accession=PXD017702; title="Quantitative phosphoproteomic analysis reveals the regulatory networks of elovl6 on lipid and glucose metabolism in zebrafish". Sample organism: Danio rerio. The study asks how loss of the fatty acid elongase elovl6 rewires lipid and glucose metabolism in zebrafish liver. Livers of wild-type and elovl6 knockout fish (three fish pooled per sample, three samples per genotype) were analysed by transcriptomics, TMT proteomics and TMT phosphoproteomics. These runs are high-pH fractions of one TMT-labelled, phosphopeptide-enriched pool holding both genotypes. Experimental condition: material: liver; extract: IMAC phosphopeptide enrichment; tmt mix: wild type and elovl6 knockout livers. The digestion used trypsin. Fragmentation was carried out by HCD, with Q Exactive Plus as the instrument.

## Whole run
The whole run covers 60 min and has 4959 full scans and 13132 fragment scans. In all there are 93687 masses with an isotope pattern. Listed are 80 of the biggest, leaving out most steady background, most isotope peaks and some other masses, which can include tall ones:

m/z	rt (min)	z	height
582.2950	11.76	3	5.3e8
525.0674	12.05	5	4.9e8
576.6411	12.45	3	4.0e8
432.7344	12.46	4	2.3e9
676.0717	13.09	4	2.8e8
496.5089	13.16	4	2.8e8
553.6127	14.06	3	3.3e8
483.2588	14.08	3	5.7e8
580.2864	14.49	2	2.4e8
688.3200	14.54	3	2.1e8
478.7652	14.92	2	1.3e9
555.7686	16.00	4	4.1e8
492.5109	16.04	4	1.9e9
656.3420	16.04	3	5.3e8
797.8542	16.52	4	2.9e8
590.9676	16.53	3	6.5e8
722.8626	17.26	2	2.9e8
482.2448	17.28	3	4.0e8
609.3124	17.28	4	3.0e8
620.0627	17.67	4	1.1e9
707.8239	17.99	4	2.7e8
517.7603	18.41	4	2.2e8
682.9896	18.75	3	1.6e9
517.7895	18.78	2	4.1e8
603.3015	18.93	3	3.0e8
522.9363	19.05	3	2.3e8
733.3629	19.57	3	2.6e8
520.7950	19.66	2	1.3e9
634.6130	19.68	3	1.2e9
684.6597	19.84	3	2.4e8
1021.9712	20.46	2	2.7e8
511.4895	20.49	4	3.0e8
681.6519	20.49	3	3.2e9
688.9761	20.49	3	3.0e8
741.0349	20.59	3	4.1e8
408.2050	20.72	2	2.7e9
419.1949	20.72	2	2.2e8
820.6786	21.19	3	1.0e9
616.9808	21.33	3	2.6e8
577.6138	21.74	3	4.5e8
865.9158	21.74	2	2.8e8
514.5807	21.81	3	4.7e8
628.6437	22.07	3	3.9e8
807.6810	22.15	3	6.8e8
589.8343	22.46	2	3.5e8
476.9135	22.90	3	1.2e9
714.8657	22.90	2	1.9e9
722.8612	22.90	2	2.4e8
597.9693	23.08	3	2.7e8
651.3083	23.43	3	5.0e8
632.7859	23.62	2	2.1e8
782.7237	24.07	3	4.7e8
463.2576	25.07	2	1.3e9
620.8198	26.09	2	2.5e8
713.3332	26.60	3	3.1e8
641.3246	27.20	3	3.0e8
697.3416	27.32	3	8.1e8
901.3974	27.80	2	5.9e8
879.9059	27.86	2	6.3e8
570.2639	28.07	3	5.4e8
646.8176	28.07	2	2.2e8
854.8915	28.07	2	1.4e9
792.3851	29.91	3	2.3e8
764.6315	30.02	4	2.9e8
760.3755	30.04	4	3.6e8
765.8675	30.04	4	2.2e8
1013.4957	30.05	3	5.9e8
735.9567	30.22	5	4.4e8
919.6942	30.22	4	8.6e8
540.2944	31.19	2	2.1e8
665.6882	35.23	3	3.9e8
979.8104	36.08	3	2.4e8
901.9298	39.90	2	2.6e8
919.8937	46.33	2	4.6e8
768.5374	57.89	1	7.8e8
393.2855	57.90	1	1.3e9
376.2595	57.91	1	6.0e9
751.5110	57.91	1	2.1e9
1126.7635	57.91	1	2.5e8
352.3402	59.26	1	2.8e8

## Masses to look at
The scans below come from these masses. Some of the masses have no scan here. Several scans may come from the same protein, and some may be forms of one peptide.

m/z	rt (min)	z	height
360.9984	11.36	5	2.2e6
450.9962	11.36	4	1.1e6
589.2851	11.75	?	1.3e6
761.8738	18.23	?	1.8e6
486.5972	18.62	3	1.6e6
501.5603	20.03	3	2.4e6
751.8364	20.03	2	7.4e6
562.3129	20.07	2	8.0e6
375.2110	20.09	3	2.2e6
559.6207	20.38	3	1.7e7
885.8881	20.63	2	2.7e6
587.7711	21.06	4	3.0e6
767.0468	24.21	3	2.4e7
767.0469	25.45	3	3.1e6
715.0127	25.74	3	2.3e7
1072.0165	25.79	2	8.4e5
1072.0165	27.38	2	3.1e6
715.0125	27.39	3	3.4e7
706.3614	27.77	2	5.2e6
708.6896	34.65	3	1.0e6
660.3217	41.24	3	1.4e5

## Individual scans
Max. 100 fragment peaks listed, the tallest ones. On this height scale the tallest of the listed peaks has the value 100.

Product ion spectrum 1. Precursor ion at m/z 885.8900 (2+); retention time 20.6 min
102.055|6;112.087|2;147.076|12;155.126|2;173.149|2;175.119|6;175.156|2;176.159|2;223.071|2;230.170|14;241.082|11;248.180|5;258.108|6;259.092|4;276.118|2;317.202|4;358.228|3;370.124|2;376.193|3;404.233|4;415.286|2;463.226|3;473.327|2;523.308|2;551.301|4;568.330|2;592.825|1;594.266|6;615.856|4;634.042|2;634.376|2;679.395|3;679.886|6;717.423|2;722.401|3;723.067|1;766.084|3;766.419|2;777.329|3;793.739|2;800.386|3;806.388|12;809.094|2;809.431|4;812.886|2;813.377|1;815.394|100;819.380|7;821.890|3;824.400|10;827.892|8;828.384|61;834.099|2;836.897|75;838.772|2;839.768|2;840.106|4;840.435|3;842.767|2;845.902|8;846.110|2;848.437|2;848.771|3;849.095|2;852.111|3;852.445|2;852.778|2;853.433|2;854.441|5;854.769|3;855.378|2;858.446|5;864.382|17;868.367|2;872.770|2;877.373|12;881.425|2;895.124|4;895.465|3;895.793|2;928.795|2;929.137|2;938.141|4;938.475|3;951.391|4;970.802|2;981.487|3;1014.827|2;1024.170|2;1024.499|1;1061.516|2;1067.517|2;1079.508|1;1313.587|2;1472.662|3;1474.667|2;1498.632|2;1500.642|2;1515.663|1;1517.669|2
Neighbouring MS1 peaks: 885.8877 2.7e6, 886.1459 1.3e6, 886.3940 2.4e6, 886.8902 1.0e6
What each peak is: no assignments
Candidate: no peptide assigned

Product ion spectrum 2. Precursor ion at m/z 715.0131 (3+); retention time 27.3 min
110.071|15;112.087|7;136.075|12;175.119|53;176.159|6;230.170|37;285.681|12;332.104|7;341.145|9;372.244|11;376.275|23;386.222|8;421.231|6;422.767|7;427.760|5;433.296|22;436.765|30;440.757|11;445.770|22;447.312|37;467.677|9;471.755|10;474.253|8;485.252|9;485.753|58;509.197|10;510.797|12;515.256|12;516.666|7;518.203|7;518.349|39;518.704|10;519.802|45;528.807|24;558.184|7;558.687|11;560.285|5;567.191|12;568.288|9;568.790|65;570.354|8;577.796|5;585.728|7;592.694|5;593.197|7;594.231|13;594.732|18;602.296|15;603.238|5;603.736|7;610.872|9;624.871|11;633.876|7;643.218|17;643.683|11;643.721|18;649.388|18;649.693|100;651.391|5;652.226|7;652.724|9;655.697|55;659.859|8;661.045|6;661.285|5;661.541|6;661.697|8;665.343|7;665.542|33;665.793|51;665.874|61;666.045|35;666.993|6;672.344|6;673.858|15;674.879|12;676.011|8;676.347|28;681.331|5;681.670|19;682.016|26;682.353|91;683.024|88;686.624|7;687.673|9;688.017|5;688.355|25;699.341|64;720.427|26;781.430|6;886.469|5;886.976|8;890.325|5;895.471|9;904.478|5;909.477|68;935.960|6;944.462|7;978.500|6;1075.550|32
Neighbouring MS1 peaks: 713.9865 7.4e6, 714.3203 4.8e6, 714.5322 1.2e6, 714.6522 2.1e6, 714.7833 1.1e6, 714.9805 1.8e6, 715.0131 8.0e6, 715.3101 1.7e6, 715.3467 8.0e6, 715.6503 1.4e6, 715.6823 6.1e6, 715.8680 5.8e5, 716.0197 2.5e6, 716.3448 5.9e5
What each peak is:
y1 175.119
y5 515.256
y7 699.341
y9 909.477
b3++ 421.231
b4++ 485.753
y7-H2O 681.331
y10-H3PO4 978.500
y11-H3PO4 1075.550
y13-H3PO4++ 781.430
b2-H3PO4 386.222
b3-H3PO4++ 372.244
b4-H3PO4++ 436.765
b6-H3PO4++ 568.790
b8-H3PO4++ 673.858
precursor-H3PO4+++ 682.353
PGAD internal 341.145
Imm-R-NH3 112.087
cleaved tag 230.170
Candidate: (tmt)-S(ph)SK(tmt)EPS(ph)PIPSPGADR (prob. 50%); alternatively (tmt)-SS(ph)K(tmt)EPS(ph)PIPSPGADR (prob. 45%)

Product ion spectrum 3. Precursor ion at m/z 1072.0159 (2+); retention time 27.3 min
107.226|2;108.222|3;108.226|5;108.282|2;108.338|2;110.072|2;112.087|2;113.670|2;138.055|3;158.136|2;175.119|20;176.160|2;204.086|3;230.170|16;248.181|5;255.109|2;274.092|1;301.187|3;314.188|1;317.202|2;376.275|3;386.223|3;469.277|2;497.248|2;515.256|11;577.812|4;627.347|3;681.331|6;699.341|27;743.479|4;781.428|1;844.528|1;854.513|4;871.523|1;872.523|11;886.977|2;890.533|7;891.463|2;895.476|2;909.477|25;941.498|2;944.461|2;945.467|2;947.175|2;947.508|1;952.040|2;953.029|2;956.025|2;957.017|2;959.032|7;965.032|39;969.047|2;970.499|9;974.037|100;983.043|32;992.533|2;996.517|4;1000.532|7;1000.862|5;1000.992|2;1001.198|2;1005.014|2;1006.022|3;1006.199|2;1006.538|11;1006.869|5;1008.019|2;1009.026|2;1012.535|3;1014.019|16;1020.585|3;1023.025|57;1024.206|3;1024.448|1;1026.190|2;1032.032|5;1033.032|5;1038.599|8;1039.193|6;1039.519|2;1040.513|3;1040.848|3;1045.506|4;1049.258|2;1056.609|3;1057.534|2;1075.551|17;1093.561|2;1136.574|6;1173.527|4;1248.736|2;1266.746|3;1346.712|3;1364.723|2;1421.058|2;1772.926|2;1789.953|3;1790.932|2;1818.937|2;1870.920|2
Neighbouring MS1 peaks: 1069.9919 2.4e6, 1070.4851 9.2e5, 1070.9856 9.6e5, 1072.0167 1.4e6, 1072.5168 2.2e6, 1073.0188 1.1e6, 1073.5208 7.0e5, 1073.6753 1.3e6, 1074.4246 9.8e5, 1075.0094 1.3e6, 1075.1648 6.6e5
What each peak is:
y1 175.119
y5 515.256
y7 699.341
y9 909.477
y11 1173.527
b1 317.202
b4 970.499
y5-H2O 497.248
y7-H2O 681.331
y9-H2O 891.463
y11-H3PO4 1075.551
y13-H3PO4++ 781.428
b2-H3PO4 386.223
b3-H3PO4 743.479
b4-H3PO4 872.523
b6-H3PO4 1136.574
b8-H3PO4 1346.712
b14-H3PO4 1870.920
precursor-H3PO4++ 1023.025
Imm-R-NH3 112.087
cleaved tag 230.170
Candidate: (tmt)-SS(ph)K(tmt)EPS(ph)PIPSPGADR (prob. 90%); alternatively (tmt)-SS(ph)K(tmt)EPSPIPS(ph)PGADR (prob. 5%)

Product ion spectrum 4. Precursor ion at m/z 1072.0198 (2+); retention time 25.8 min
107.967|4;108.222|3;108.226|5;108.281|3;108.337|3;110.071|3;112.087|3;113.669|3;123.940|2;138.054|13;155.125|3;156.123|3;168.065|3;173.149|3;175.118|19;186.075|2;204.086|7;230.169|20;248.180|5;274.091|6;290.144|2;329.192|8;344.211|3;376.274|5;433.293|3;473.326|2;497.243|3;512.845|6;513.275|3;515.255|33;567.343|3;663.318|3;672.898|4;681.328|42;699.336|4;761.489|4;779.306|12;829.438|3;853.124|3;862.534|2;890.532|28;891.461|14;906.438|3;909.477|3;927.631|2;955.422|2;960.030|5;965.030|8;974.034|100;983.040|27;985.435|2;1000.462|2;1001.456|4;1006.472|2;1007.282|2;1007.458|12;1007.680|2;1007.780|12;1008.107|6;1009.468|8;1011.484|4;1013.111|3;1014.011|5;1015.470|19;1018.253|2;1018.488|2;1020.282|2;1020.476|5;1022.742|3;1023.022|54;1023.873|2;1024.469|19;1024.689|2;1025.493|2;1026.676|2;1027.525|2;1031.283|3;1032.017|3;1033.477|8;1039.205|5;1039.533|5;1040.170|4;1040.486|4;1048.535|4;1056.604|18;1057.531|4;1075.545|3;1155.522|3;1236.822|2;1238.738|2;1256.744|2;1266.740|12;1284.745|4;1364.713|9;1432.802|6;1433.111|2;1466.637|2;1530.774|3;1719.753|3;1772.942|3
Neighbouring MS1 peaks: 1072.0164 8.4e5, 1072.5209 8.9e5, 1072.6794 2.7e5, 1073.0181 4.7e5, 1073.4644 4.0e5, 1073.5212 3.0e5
What each peak is:
y1 175.118
y2 290.144
y5 515.255
y7 779.306
b3 761.489
b4 890.532
b8 1364.713
y5-H2O 497.243
y7-H3PO4 681.328
y9-H3PO4 891.461
y11-H3PO4 1155.522
b6-H3PO4 1056.604
b8-H3PO4 1266.740
a4 862.534
precursor-H3PO4++ 1023.022
Imm-R-NH3 112.087
cleaved tag 230.169
Candidate: (tmt)-SSK(tmt)EPS(ph)PIPS(ph)PGADR (prob. 99%)

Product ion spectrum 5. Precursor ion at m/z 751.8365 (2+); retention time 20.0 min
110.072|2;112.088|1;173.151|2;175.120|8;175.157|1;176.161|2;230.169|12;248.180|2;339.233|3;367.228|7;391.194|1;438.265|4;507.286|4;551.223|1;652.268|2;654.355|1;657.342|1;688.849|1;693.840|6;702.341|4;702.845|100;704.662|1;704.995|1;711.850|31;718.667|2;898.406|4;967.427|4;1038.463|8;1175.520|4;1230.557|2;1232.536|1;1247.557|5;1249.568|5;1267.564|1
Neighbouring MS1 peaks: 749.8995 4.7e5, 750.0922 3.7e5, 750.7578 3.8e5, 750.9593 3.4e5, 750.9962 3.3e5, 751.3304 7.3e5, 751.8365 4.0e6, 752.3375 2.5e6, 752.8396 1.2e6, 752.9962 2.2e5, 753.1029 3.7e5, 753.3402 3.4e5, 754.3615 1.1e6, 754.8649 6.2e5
What each peak is:
y1 175.120
y3 391.194
y4 551.223
y5 652.268
y7 898.406
b1 367.228
b2 438.265
y8-H3PO4 967.427
y9-H3PO4 1038.463
b3-H3PO4 507.286
b4-H3PO4 654.355
a1 339.233
precursor-H3PO4++ 702.845
Imm-H 110.072
Imm-R-NH3 112.088
cleaved tag 230.169
Candidate: (tmt)-HAS(ph)FVTC(cam)SER (prob. 99%)

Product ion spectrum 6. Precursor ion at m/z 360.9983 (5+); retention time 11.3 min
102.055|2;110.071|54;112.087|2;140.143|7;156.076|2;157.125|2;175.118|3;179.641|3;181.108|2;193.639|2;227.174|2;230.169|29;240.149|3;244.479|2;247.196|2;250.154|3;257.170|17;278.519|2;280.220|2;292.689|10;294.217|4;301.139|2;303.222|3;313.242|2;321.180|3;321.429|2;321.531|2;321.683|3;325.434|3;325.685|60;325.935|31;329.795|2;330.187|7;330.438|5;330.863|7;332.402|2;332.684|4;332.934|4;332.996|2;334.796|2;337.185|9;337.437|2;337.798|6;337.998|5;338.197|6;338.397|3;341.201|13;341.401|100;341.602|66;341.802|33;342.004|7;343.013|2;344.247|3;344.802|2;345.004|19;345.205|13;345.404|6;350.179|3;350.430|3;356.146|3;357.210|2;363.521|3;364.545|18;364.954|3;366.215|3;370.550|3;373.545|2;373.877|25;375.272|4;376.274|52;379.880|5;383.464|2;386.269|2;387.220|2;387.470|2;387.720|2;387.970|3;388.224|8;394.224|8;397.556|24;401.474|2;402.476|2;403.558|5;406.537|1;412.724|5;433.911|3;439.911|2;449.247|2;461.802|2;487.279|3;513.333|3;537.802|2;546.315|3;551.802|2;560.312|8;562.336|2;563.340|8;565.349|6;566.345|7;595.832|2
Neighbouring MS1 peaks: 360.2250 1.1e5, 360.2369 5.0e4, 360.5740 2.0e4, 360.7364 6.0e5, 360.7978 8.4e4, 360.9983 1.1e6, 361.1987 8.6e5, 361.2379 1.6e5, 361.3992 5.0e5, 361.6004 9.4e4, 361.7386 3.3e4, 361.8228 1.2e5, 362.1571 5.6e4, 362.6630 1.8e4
What each peak is:
y1 376.274
y2 513.333
y2++ 257.170
y3++ 292.689
y4++ 357.210
b1 386.269
b1++ 193.639
b6+++ 363.521
b7+++ 406.537
y5-H2O++ 412.724
b7-H3PO4++ 560.312
b8-H3PO4++ 595.832
precursor-H3PO4^5 341.401
Imm-E 102.055
Imm-H 110.071
Imm-R-NH3 112.087
cleaved tag 230.169
precursor-H3PO4^5 13C 341.602
precursor-H3PO4^5 13C2 341.802
precursor-H3PO4^5 13C3 342.004
Candidate: (tmt)-RHS(ph)RLEEAHK(tmt) (prob. 95%)

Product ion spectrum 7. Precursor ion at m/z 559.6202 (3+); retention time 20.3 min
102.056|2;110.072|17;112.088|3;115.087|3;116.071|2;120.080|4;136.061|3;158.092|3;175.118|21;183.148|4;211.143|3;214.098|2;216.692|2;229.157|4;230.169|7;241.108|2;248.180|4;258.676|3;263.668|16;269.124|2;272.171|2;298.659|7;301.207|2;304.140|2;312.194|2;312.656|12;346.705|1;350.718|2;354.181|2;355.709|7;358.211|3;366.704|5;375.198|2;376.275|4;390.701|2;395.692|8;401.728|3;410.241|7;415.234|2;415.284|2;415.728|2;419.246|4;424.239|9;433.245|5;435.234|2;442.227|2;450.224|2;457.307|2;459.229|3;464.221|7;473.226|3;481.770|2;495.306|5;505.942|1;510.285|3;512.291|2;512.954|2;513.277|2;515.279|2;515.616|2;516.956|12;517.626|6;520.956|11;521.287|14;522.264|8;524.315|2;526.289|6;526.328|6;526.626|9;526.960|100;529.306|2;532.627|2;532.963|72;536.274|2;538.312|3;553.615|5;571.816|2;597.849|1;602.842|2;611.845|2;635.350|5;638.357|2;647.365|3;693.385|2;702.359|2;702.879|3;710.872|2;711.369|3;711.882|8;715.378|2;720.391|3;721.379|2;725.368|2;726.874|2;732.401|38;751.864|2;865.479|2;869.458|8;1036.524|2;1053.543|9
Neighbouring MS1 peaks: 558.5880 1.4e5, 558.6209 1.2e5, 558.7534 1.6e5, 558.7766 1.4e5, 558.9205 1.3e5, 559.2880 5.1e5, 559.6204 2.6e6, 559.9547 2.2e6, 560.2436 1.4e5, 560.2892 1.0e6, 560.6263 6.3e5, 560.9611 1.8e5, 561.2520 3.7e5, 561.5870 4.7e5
What each peak is:
y1 175.118
y3 375.198
y4 522.264
y5 635.350
y6 732.401
y6++ 366.704
y7 869.458
y7++ 435.234
y9 1053.543
b1 301.207
b2 457.307
b2++ 229.157
b3++ 312.656
b6++ 473.226
b11++ 751.864
y1-NH3 158.092
y6-NH3 715.378
y9-NH3 1036.524
b3-H3PO4 526.328
b3-H3PO4++ 263.668
b3-NH3++ 304.140
b4-H3PO4++ 312.194
b5-H3PO4++ 355.709
b5-H2O++ 395.692
b6-H3PO4++ 424.239
b6-H2O++ 464.221
b8-H3PO4++ 529.306
b9-H3PO4++ 602.842
b10-H3PO4++ 638.357
b11-H3PO4++ 702.879
precursor-H3PO4+++ 526.960
precursor-H2O+++ 553.615
PL-CO internal 183.148
PL internal 211.143
PLF internal 358.211
Imm-E 102.056
Imm-H 110.072
Imm-R-NH3 112.088
Imm-F 120.080
cleaved tag 230.169
Candidate: (tmt)-ARS(ph)PSHPLFAER (prob. 99%)

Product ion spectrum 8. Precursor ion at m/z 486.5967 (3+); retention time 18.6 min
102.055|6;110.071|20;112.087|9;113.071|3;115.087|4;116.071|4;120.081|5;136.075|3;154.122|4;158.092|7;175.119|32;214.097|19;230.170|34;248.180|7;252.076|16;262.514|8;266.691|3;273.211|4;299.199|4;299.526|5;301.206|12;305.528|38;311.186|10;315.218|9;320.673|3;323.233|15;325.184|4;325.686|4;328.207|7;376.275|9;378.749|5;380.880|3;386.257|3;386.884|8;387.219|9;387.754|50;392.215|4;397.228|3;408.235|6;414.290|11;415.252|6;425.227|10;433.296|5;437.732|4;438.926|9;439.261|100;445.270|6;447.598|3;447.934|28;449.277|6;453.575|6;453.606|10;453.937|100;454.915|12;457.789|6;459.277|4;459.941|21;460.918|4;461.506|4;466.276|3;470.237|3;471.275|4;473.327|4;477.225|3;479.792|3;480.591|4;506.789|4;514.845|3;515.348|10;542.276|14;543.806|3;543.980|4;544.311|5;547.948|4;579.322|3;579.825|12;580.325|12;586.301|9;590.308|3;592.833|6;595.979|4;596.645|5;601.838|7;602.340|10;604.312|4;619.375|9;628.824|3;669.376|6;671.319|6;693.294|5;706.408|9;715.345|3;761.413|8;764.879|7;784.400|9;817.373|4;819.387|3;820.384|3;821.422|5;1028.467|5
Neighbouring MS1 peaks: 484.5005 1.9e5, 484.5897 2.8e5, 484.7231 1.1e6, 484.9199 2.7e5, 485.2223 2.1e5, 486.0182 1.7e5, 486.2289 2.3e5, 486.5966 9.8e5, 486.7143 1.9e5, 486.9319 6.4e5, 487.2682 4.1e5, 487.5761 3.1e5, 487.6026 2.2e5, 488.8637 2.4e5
What each peak is:
y1 175.119
y2++ 266.691
y3++ 323.233
y4++ 387.754
y5++ 445.270
y7++ 586.301
y1-NH3 158.092
y2-NH3 515.348
y4-H2O++ 378.749
b3-H3PO4 471.275
b5-H3PO4 715.345
precursor-H3PO4+++ 453.937
precursor-H2O+++ 480.591
Imm-E 102.055
Imm-R-NH3 112.087
cleaved tag 230.170
Candidate: (tmt)-GTT(ph)DEIK(tmt)R (prob. 55%); alternatively (tmt)-GT(ph)TDEIK(tmt)R (prob. 25%)

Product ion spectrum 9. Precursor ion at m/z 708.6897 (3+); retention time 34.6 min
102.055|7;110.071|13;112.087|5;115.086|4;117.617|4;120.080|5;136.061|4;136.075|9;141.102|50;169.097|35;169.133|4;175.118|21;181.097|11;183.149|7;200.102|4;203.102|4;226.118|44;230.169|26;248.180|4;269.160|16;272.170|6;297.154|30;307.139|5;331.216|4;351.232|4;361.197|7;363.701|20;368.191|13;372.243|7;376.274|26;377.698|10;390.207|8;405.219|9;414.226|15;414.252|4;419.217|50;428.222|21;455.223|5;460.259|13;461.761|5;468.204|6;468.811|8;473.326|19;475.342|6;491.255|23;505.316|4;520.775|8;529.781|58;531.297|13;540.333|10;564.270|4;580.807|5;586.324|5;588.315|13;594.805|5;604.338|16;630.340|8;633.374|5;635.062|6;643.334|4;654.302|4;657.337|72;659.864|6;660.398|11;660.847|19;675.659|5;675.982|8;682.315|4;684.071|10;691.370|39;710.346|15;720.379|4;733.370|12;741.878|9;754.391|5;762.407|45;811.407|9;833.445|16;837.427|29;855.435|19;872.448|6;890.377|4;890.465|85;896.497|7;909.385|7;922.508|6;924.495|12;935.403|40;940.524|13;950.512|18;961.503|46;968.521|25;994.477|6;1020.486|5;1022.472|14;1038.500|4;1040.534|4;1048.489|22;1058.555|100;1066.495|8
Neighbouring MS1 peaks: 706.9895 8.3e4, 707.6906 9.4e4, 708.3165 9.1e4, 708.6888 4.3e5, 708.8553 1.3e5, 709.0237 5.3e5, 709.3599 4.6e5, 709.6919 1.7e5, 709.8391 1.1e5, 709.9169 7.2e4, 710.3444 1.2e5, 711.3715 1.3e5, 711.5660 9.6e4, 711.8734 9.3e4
What each peak is:
y1 175.118
y3 390.207
y4 491.255
y5 604.338
y6 691.370
y7 762.407
y8 833.445
y9 890.465
y10 961.503
y11 1058.555
y11++ 529.781
y12++ 586.324
b1 331.216
b2 460.259
b3 531.297
b4 588.315
b8 1066.495
y9-H2O 872.448
y11-H2O++ 520.775
b5-H3PO4 657.337
b6-H3PO4 754.391
b7-H3PO4 855.435
b7-H2O 935.403
b8-H3PO4 968.521
b8-H2O 1048.489
a8 1038.500
PA-CO internal 141.102
PA internal 169.097
AGA internal 200.102
TT internal 203.102
PAG internal 226.118
PAGA internal 297.154
PAGAA internal 368.191
PAGAAS internal 455.223
Imm-E 102.055
Imm-R-NH3 112.087
cleaved tag 230.169
Candidate: (tmt)-TEAGS(ph)PTLPAGAASLTTNR (prob. 99%)

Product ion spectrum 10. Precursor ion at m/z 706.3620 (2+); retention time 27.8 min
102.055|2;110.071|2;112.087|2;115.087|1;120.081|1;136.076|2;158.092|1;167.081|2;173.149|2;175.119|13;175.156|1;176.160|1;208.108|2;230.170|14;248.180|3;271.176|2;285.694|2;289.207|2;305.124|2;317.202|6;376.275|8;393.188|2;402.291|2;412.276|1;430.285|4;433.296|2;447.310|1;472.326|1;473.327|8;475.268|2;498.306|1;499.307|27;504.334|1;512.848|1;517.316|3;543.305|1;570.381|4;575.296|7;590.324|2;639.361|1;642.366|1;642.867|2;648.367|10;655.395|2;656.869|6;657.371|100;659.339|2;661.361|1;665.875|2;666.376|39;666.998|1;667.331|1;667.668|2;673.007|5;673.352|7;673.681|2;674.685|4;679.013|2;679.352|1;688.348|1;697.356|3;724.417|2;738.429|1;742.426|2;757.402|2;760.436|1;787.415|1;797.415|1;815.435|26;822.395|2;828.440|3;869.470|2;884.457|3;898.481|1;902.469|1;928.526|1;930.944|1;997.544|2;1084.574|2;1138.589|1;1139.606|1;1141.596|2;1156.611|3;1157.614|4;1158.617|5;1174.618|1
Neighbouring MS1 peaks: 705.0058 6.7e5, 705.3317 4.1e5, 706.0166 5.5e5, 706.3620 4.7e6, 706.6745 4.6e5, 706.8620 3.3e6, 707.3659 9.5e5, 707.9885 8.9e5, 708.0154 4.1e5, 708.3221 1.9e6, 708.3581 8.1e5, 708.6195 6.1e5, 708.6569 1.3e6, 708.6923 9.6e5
What each peak is:
y1 175.119
y6 590.324
y7 661.361
y9 815.435
b1 317.202
b2 430.285
b6 822.395
y1-NH3 158.092
y2-NH3 271.176
y10-H3PO4 884.457
y11-H3PO4 997.544
b2-H2O 412.276
b3-H3PO4 499.307
b6-H3PO4 724.417
a1 289.207
a2 402.291
precursor-H3PO4++ 657.371
precursor-H2O++ 697.356
Imm-R-NH3 112.087
cleaved tag 230.170
Candidate: (tmt)-SLS(ph)PGAGSSALR (prob. 99%)

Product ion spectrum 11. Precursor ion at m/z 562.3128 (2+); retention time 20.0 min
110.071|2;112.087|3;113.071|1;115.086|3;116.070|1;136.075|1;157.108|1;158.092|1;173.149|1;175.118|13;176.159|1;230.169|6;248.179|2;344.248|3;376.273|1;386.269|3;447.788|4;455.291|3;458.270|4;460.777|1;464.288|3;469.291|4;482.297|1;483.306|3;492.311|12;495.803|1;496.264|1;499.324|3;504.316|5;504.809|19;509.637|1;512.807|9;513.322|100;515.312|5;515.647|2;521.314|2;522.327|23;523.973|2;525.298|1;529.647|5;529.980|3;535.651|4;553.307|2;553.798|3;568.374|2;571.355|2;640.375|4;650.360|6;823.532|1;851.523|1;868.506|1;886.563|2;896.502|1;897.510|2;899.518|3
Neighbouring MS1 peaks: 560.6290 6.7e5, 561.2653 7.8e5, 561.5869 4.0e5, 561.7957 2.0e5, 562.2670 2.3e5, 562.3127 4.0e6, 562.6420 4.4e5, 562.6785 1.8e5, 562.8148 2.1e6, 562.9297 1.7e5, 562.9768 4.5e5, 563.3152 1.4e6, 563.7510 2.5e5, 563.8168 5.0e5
What each peak is:
y1 175.118
y4 458.270
y5 571.355
b1 386.269
y1-H2O 157.108
y1-NH3 158.092
y6-H3PO4 640.375
b2-H3PO4 455.291
b3-H3PO4 568.374
b6-H3PO4 851.523
precursor-H3PO4++ 513.322
precursor-H2O++ 553.307
precursor-NH3++ 553.798
Imm-R-NH3 112.087
cleaved tag 230.169
Candidate: (tmt)-RS(ph)LPSVR (prob. 98%)

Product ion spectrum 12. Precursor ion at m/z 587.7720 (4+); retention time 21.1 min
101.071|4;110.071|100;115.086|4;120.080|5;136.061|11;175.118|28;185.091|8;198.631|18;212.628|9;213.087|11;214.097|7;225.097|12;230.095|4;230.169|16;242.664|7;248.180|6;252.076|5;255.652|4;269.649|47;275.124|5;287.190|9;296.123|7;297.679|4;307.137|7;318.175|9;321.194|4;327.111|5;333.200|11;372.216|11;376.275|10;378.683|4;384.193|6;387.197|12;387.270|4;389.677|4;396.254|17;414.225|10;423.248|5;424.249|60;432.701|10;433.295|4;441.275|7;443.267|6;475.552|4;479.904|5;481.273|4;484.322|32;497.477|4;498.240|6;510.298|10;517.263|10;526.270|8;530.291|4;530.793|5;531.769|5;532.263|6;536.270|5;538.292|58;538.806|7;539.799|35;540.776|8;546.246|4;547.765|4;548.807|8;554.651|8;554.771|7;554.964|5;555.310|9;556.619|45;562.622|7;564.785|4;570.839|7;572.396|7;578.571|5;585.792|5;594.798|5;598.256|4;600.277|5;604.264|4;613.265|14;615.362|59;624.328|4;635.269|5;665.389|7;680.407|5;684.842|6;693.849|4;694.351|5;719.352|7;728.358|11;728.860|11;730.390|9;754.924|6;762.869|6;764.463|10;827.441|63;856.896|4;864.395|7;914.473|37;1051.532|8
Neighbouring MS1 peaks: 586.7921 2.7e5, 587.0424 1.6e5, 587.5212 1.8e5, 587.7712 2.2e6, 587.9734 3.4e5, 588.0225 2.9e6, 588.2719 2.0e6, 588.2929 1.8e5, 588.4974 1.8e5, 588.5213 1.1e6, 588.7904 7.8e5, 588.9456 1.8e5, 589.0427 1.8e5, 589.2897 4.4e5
What each peak is:
y1 175.118
y3 387.270
y4 484.322
y4++ 242.664
y5 615.362
y6 730.390
y7 827.441
y7++ 414.225
y8 914.473
y9 1051.532
y9++ 526.270
y10++ 594.798
y12++ 693.849
y15+++ 604.264
b1 287.190
b2 424.249
b2++ 212.628
b3 538.292
b3++ 269.649
b4++ 318.175
b13+++ 578.571
y9-H2O++ 517.263
y10-H2O++ 585.792
y12-H2O++ 684.842
y13-H3PO4++ 728.358
y15-H3PO4++ 856.896
b5-NH3++ 389.677
b6-H3PO4 864.395
b6-H3PO4++ 432.701
b9-H3PO4++ 600.277
a2 396.254
a3 510.298
SP internal 185.091
PD internal 213.087
HS internal 225.097
HH internal 275.124
Imm-H 110.071
cleaved tag 230.169
y12++ 13C 694.351
y13-H3PO4++ 13C 728.860
Candidate: (tmt)-GHNPC(cam)S(ph)PTHHSPDMPVLR (prob. 98%)

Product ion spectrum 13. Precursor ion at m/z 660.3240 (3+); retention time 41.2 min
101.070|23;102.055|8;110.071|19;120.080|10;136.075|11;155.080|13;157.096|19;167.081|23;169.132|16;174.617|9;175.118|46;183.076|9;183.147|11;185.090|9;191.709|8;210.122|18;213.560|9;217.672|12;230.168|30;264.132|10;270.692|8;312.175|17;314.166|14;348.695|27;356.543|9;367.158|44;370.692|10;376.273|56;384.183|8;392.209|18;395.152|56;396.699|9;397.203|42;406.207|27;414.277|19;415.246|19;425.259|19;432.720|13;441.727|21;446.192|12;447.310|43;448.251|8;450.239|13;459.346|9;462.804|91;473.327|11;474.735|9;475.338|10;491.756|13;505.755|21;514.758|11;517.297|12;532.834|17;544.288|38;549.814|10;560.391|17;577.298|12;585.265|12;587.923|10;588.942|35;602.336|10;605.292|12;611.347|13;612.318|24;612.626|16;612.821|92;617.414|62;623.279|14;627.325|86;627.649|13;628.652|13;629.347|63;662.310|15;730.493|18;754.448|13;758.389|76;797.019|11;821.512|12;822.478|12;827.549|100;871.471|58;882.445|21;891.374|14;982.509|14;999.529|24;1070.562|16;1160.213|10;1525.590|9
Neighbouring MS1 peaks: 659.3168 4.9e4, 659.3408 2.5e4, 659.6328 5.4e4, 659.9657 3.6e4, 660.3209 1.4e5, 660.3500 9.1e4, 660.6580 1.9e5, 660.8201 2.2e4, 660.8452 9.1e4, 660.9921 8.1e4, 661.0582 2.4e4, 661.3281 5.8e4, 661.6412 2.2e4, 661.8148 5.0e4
What each peak is:
y1 175.118
y2 312.175
y3 425.259
y5 629.347
y6 758.389
y7 871.471
y8 999.529
y9 1070.562
b2 415.246
b3 544.288
y5-NH3 612.318
y6-H2O++ 370.692
y8-NH3 982.509
y8-NH3++ 491.756
b4-H3PO4 627.325
b6-H2O 891.374
b7-H3PO4 882.445
PSAQ internal 384.183
Imm-Q 101.070
Imm-E 102.055
Imm-H 110.071
Imm-F 120.080
cleaved tag 230.168
Candidate: (tmt)-GQET(ph)PSAQLEGFLHR (prob. 98%)

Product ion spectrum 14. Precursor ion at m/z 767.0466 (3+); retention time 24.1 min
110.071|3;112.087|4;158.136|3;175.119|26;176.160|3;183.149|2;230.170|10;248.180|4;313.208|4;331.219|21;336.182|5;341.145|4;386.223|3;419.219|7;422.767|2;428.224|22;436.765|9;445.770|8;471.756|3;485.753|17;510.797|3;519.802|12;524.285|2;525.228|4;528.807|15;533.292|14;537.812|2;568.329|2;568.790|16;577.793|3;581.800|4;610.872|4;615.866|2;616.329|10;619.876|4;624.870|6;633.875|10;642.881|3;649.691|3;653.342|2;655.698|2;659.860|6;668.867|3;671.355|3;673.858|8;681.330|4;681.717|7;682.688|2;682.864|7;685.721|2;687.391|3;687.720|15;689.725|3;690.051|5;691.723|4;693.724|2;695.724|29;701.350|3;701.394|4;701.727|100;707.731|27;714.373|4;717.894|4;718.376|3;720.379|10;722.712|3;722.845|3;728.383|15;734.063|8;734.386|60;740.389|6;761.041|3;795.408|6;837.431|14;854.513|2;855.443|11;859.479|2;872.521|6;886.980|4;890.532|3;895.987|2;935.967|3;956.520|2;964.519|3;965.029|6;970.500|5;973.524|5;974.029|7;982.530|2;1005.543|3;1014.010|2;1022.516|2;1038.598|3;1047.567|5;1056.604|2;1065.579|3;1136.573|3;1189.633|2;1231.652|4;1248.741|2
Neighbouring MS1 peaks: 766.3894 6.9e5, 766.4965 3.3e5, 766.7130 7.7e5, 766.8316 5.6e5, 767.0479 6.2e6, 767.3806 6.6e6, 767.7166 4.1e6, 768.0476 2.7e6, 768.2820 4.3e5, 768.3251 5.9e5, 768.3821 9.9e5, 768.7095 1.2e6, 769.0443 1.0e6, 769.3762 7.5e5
What each peak is:
y1 175.119
y2 331.219
y6 671.355
y6++ 336.182
y8 855.443
y8++ 428.224
y10 1065.579
y10++ 533.292
b4 970.500
b4++ 485.753
b8++ 722.845
y2-H2O 313.208
y6-H2O 653.342
y8-H2O 837.431
y8-H2O++ 419.219
y10-H2O 1047.567
y10-H2O++ 524.285
y12-H3PO4 1231.652
y12-H3PO4++ 616.329
y14-H3PO4++ 859.479
b2-H3PO4 386.223
b4-H3PO4 872.521
b4-H3PO4++ 436.765
b6-H3PO4 1136.573
b6-H3PO4++ 568.790
b8-H3PO4++ 673.858
b14-H3PO4++ 935.967
b15-H3PO4++ 1014.010
precursor-H3PO4+++ 734.386
precursor-H2O+++ 761.041
PGAD internal 341.145
PSPGAD internal 525.228
Imm-R-NH3 112.087
cleaved tag 230.170
Candidate: (tmt)-SS(ph)K(tmt)EPS(ph)PIPSPGADRR (prob. 30%); alternatively (tmt)-SS(ph)K(tmt)EPSPIPS(ph)PGADRR (prob. 30%); alternatively (tmt)-S(ph)SK(tmt)EPSPIPS(ph)PGADRR (prob. 15%); alternatively (tmt)-S(ph)SK(tmt)EPS(ph)PIPSPGADRR (prob. 15%)

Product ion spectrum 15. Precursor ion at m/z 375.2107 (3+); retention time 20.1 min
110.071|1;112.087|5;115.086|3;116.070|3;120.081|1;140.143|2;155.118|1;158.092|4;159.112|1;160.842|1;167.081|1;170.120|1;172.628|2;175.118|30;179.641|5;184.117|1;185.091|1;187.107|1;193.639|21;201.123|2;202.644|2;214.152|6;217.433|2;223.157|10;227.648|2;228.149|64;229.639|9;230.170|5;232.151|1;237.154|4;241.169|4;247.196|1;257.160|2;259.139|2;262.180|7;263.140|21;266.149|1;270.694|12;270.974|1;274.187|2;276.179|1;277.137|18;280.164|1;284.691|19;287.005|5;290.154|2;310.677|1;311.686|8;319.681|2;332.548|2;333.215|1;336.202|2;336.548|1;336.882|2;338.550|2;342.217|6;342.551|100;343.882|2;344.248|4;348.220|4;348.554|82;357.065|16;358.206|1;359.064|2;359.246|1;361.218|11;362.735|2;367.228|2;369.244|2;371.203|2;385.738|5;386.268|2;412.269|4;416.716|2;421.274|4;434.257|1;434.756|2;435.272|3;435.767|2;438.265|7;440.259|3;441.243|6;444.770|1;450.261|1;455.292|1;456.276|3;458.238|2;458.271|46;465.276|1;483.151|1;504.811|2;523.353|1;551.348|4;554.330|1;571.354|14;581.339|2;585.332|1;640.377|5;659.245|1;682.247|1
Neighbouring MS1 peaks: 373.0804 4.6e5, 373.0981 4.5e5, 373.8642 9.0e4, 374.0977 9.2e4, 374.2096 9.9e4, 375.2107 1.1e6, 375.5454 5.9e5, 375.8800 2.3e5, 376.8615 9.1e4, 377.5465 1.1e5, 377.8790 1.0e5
Same neutral mass as scan 11, in a different charge state and at about the same time. The peaks in common include scan 11's b1, y1, y4 and y5.
What each peak is:
y1 175.118
y2 274.187
y3 361.218
y4 458.271
y4++ 229.639
y5 571.354
b1 386.268
b1++ 193.639
b2++ 277.137
y1-NH3 158.092
y2-NH3 257.160
y4-H2O 440.259
y4-NH3 441.243
y5-NH3 554.330
y6-H3PO4 640.377
b2-H3PO4 455.292
b2-H3PO4++ 228.149
b3-H3PO4++ 284.691
b4-H3PO4++ 333.215
b5-H2O++ 416.716
precursor-H3PO4+++ 342.551
SV-CO internal 159.112
PS-H2O internal 167.081
PS internal 185.091
SV internal 187.107
Imm-R-NH3 112.087
cleaved tag 230.170
Candidate: (tmt)-RS(ph)LPSVR (prob. 99%)

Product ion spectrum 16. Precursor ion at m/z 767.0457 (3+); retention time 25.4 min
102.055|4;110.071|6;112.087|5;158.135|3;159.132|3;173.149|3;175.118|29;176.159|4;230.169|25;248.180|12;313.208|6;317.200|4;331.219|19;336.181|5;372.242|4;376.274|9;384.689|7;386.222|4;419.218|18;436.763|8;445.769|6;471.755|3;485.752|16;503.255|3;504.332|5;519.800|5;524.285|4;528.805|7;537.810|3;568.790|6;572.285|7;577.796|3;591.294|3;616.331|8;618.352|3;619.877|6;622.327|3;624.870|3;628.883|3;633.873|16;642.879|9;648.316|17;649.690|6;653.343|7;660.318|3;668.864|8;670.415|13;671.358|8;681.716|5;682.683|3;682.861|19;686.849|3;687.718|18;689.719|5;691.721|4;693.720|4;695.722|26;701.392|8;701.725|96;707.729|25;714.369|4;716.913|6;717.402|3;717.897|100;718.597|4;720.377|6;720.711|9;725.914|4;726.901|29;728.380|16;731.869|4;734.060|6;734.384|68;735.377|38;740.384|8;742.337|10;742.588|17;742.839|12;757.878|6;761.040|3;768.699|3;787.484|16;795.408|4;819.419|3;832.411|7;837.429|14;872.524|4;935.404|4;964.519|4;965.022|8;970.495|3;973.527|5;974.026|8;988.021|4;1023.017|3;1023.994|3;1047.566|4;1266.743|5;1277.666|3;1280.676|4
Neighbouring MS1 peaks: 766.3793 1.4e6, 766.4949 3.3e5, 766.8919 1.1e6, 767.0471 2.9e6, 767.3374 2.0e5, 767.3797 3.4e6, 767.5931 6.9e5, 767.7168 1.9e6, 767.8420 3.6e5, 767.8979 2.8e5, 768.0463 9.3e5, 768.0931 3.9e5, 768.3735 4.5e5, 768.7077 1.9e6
Relative to scan 4, this peptide measures about 156.09 Da heavier. Shared peaks include scan 4's y1. Moved by the same mass: that scan's y5 to 671.358 (y6 here), y7 to 935.404 (y8 here).
What each peak is:
y1 175.118
y2 331.219
y6 671.358
y6++ 336.181
y8 935.404
b1 317.200
b4 970.495
b4++ 485.752
b6++ 577.796
b8++ 682.861
y2-H2O 313.208
y6-H2O 653.343
y8-H3PO4 837.429
y8-H3PO4++ 419.218
y10-H3PO4 1047.566
y10-H3PO4++ 524.285
y12-H3PO4++ 616.331
b2-H3PO4 386.222
b3-H3PO4++ 372.242
b4-H3PO4 872.524
b4-H3PO4++ 436.763
b6-H3PO4++ 528.805
b6-H2O++ 568.790
b8-H3PO4 1266.743
b8-H3PO4++ 633.873
precursor-H3PO4+++ 734.384
precursor-H2O+++ 761.040
Imm-E 102.055
Imm-R-NH3 112.087
cleaved tag 230.169
Candidate: (tmt)-SS(ph)K(tmt)EPSPIPS(ph)PGADRR (prob. 85%); alternatively (tmt)-S(ph)SK(tmt)EPSPIPS(ph)PGADRR (prob. 10%)

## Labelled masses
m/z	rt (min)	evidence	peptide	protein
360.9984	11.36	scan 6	(tmt)-RHS(ph)RLEEAHK(tmt)	sptbn1
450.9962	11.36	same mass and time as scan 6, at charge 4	(tmt)-RHS(ph)RLEEAHK(tmt)	sptbn1
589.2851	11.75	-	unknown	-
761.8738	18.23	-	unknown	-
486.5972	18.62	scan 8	(tmt)-GTT(ph)DEIK(tmt)R (uncertain)	ftcd, if the peptide is right
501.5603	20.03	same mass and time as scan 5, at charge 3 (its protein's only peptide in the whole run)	(tmt)-HAS(ph)FVTC(cam)SER	git2b (rests on one peptide)
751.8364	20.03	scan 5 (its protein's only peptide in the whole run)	(tmt)-HAS(ph)FVTC(cam)SER	git2b (rests on one peptide)
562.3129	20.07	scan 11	(tmt)-RS(ph)LPSVR	ftcd
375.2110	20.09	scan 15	(tmt)-RS(ph)LPSVR	ftcd
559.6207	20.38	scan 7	(tmt)-ARS(ph)PSHPLFAER	rbm15b
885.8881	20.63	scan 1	unknown	-
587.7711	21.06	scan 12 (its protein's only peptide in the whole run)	(tmt)-GHNPC(cam)S(ph)PTHHSPDMPVLR	srcap (rests on one peptide)
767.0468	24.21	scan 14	(tmt)-SS(ph)K(tmt)EPS(ph)PIPSPGADRR (site uncertain)	sptbn1
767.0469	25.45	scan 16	(tmt)-SS(ph)K(tmt)EPSPIPS(ph)PGADRR (site uncertain)	sptbn1
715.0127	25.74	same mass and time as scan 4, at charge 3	(tmt)-SSK(tmt)EPS(ph)PIPS(ph)PGADR	sptbn1
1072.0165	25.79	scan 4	(tmt)-SSK(tmt)EPS(ph)PIPS(ph)PGADR	sptbn1
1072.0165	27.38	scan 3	(tmt)-SS(ph)K(tmt)EPS(ph)PIPSPGADR (site uncertain)	sptbn1
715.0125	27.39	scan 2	(tmt)-S(ph)SK(tmt)EPS(ph)PIPSPGADR (site uncertain)	sptbn1
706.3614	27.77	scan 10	(tmt)-SLS(ph)PGAGSSALR	rbm15b
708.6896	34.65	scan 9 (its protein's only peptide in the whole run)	(tmt)-TEAGS(ph)PTLPAGAASLTTNR	prkx (rests on one peptide)
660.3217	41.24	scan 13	(tmt)-GQET(ph)PSAQLEGFLHR	sptbn1

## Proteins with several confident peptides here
- Scans 2, 3, 4, 6, 13, 14 and 16: 4 peptides of Spectrin beta chain (sptbn1, A0AB13A3L2). These scans cover residues 1504-1513, 2068-2083 and 2096-2110 of its 2272 residues.
- Scans 7 and 10: 2 peptides of RNA-binding protein 15B (rbm15b, A0AB13AAM6). These scans cover residues 207-218 and 465-476 of its 815 residues.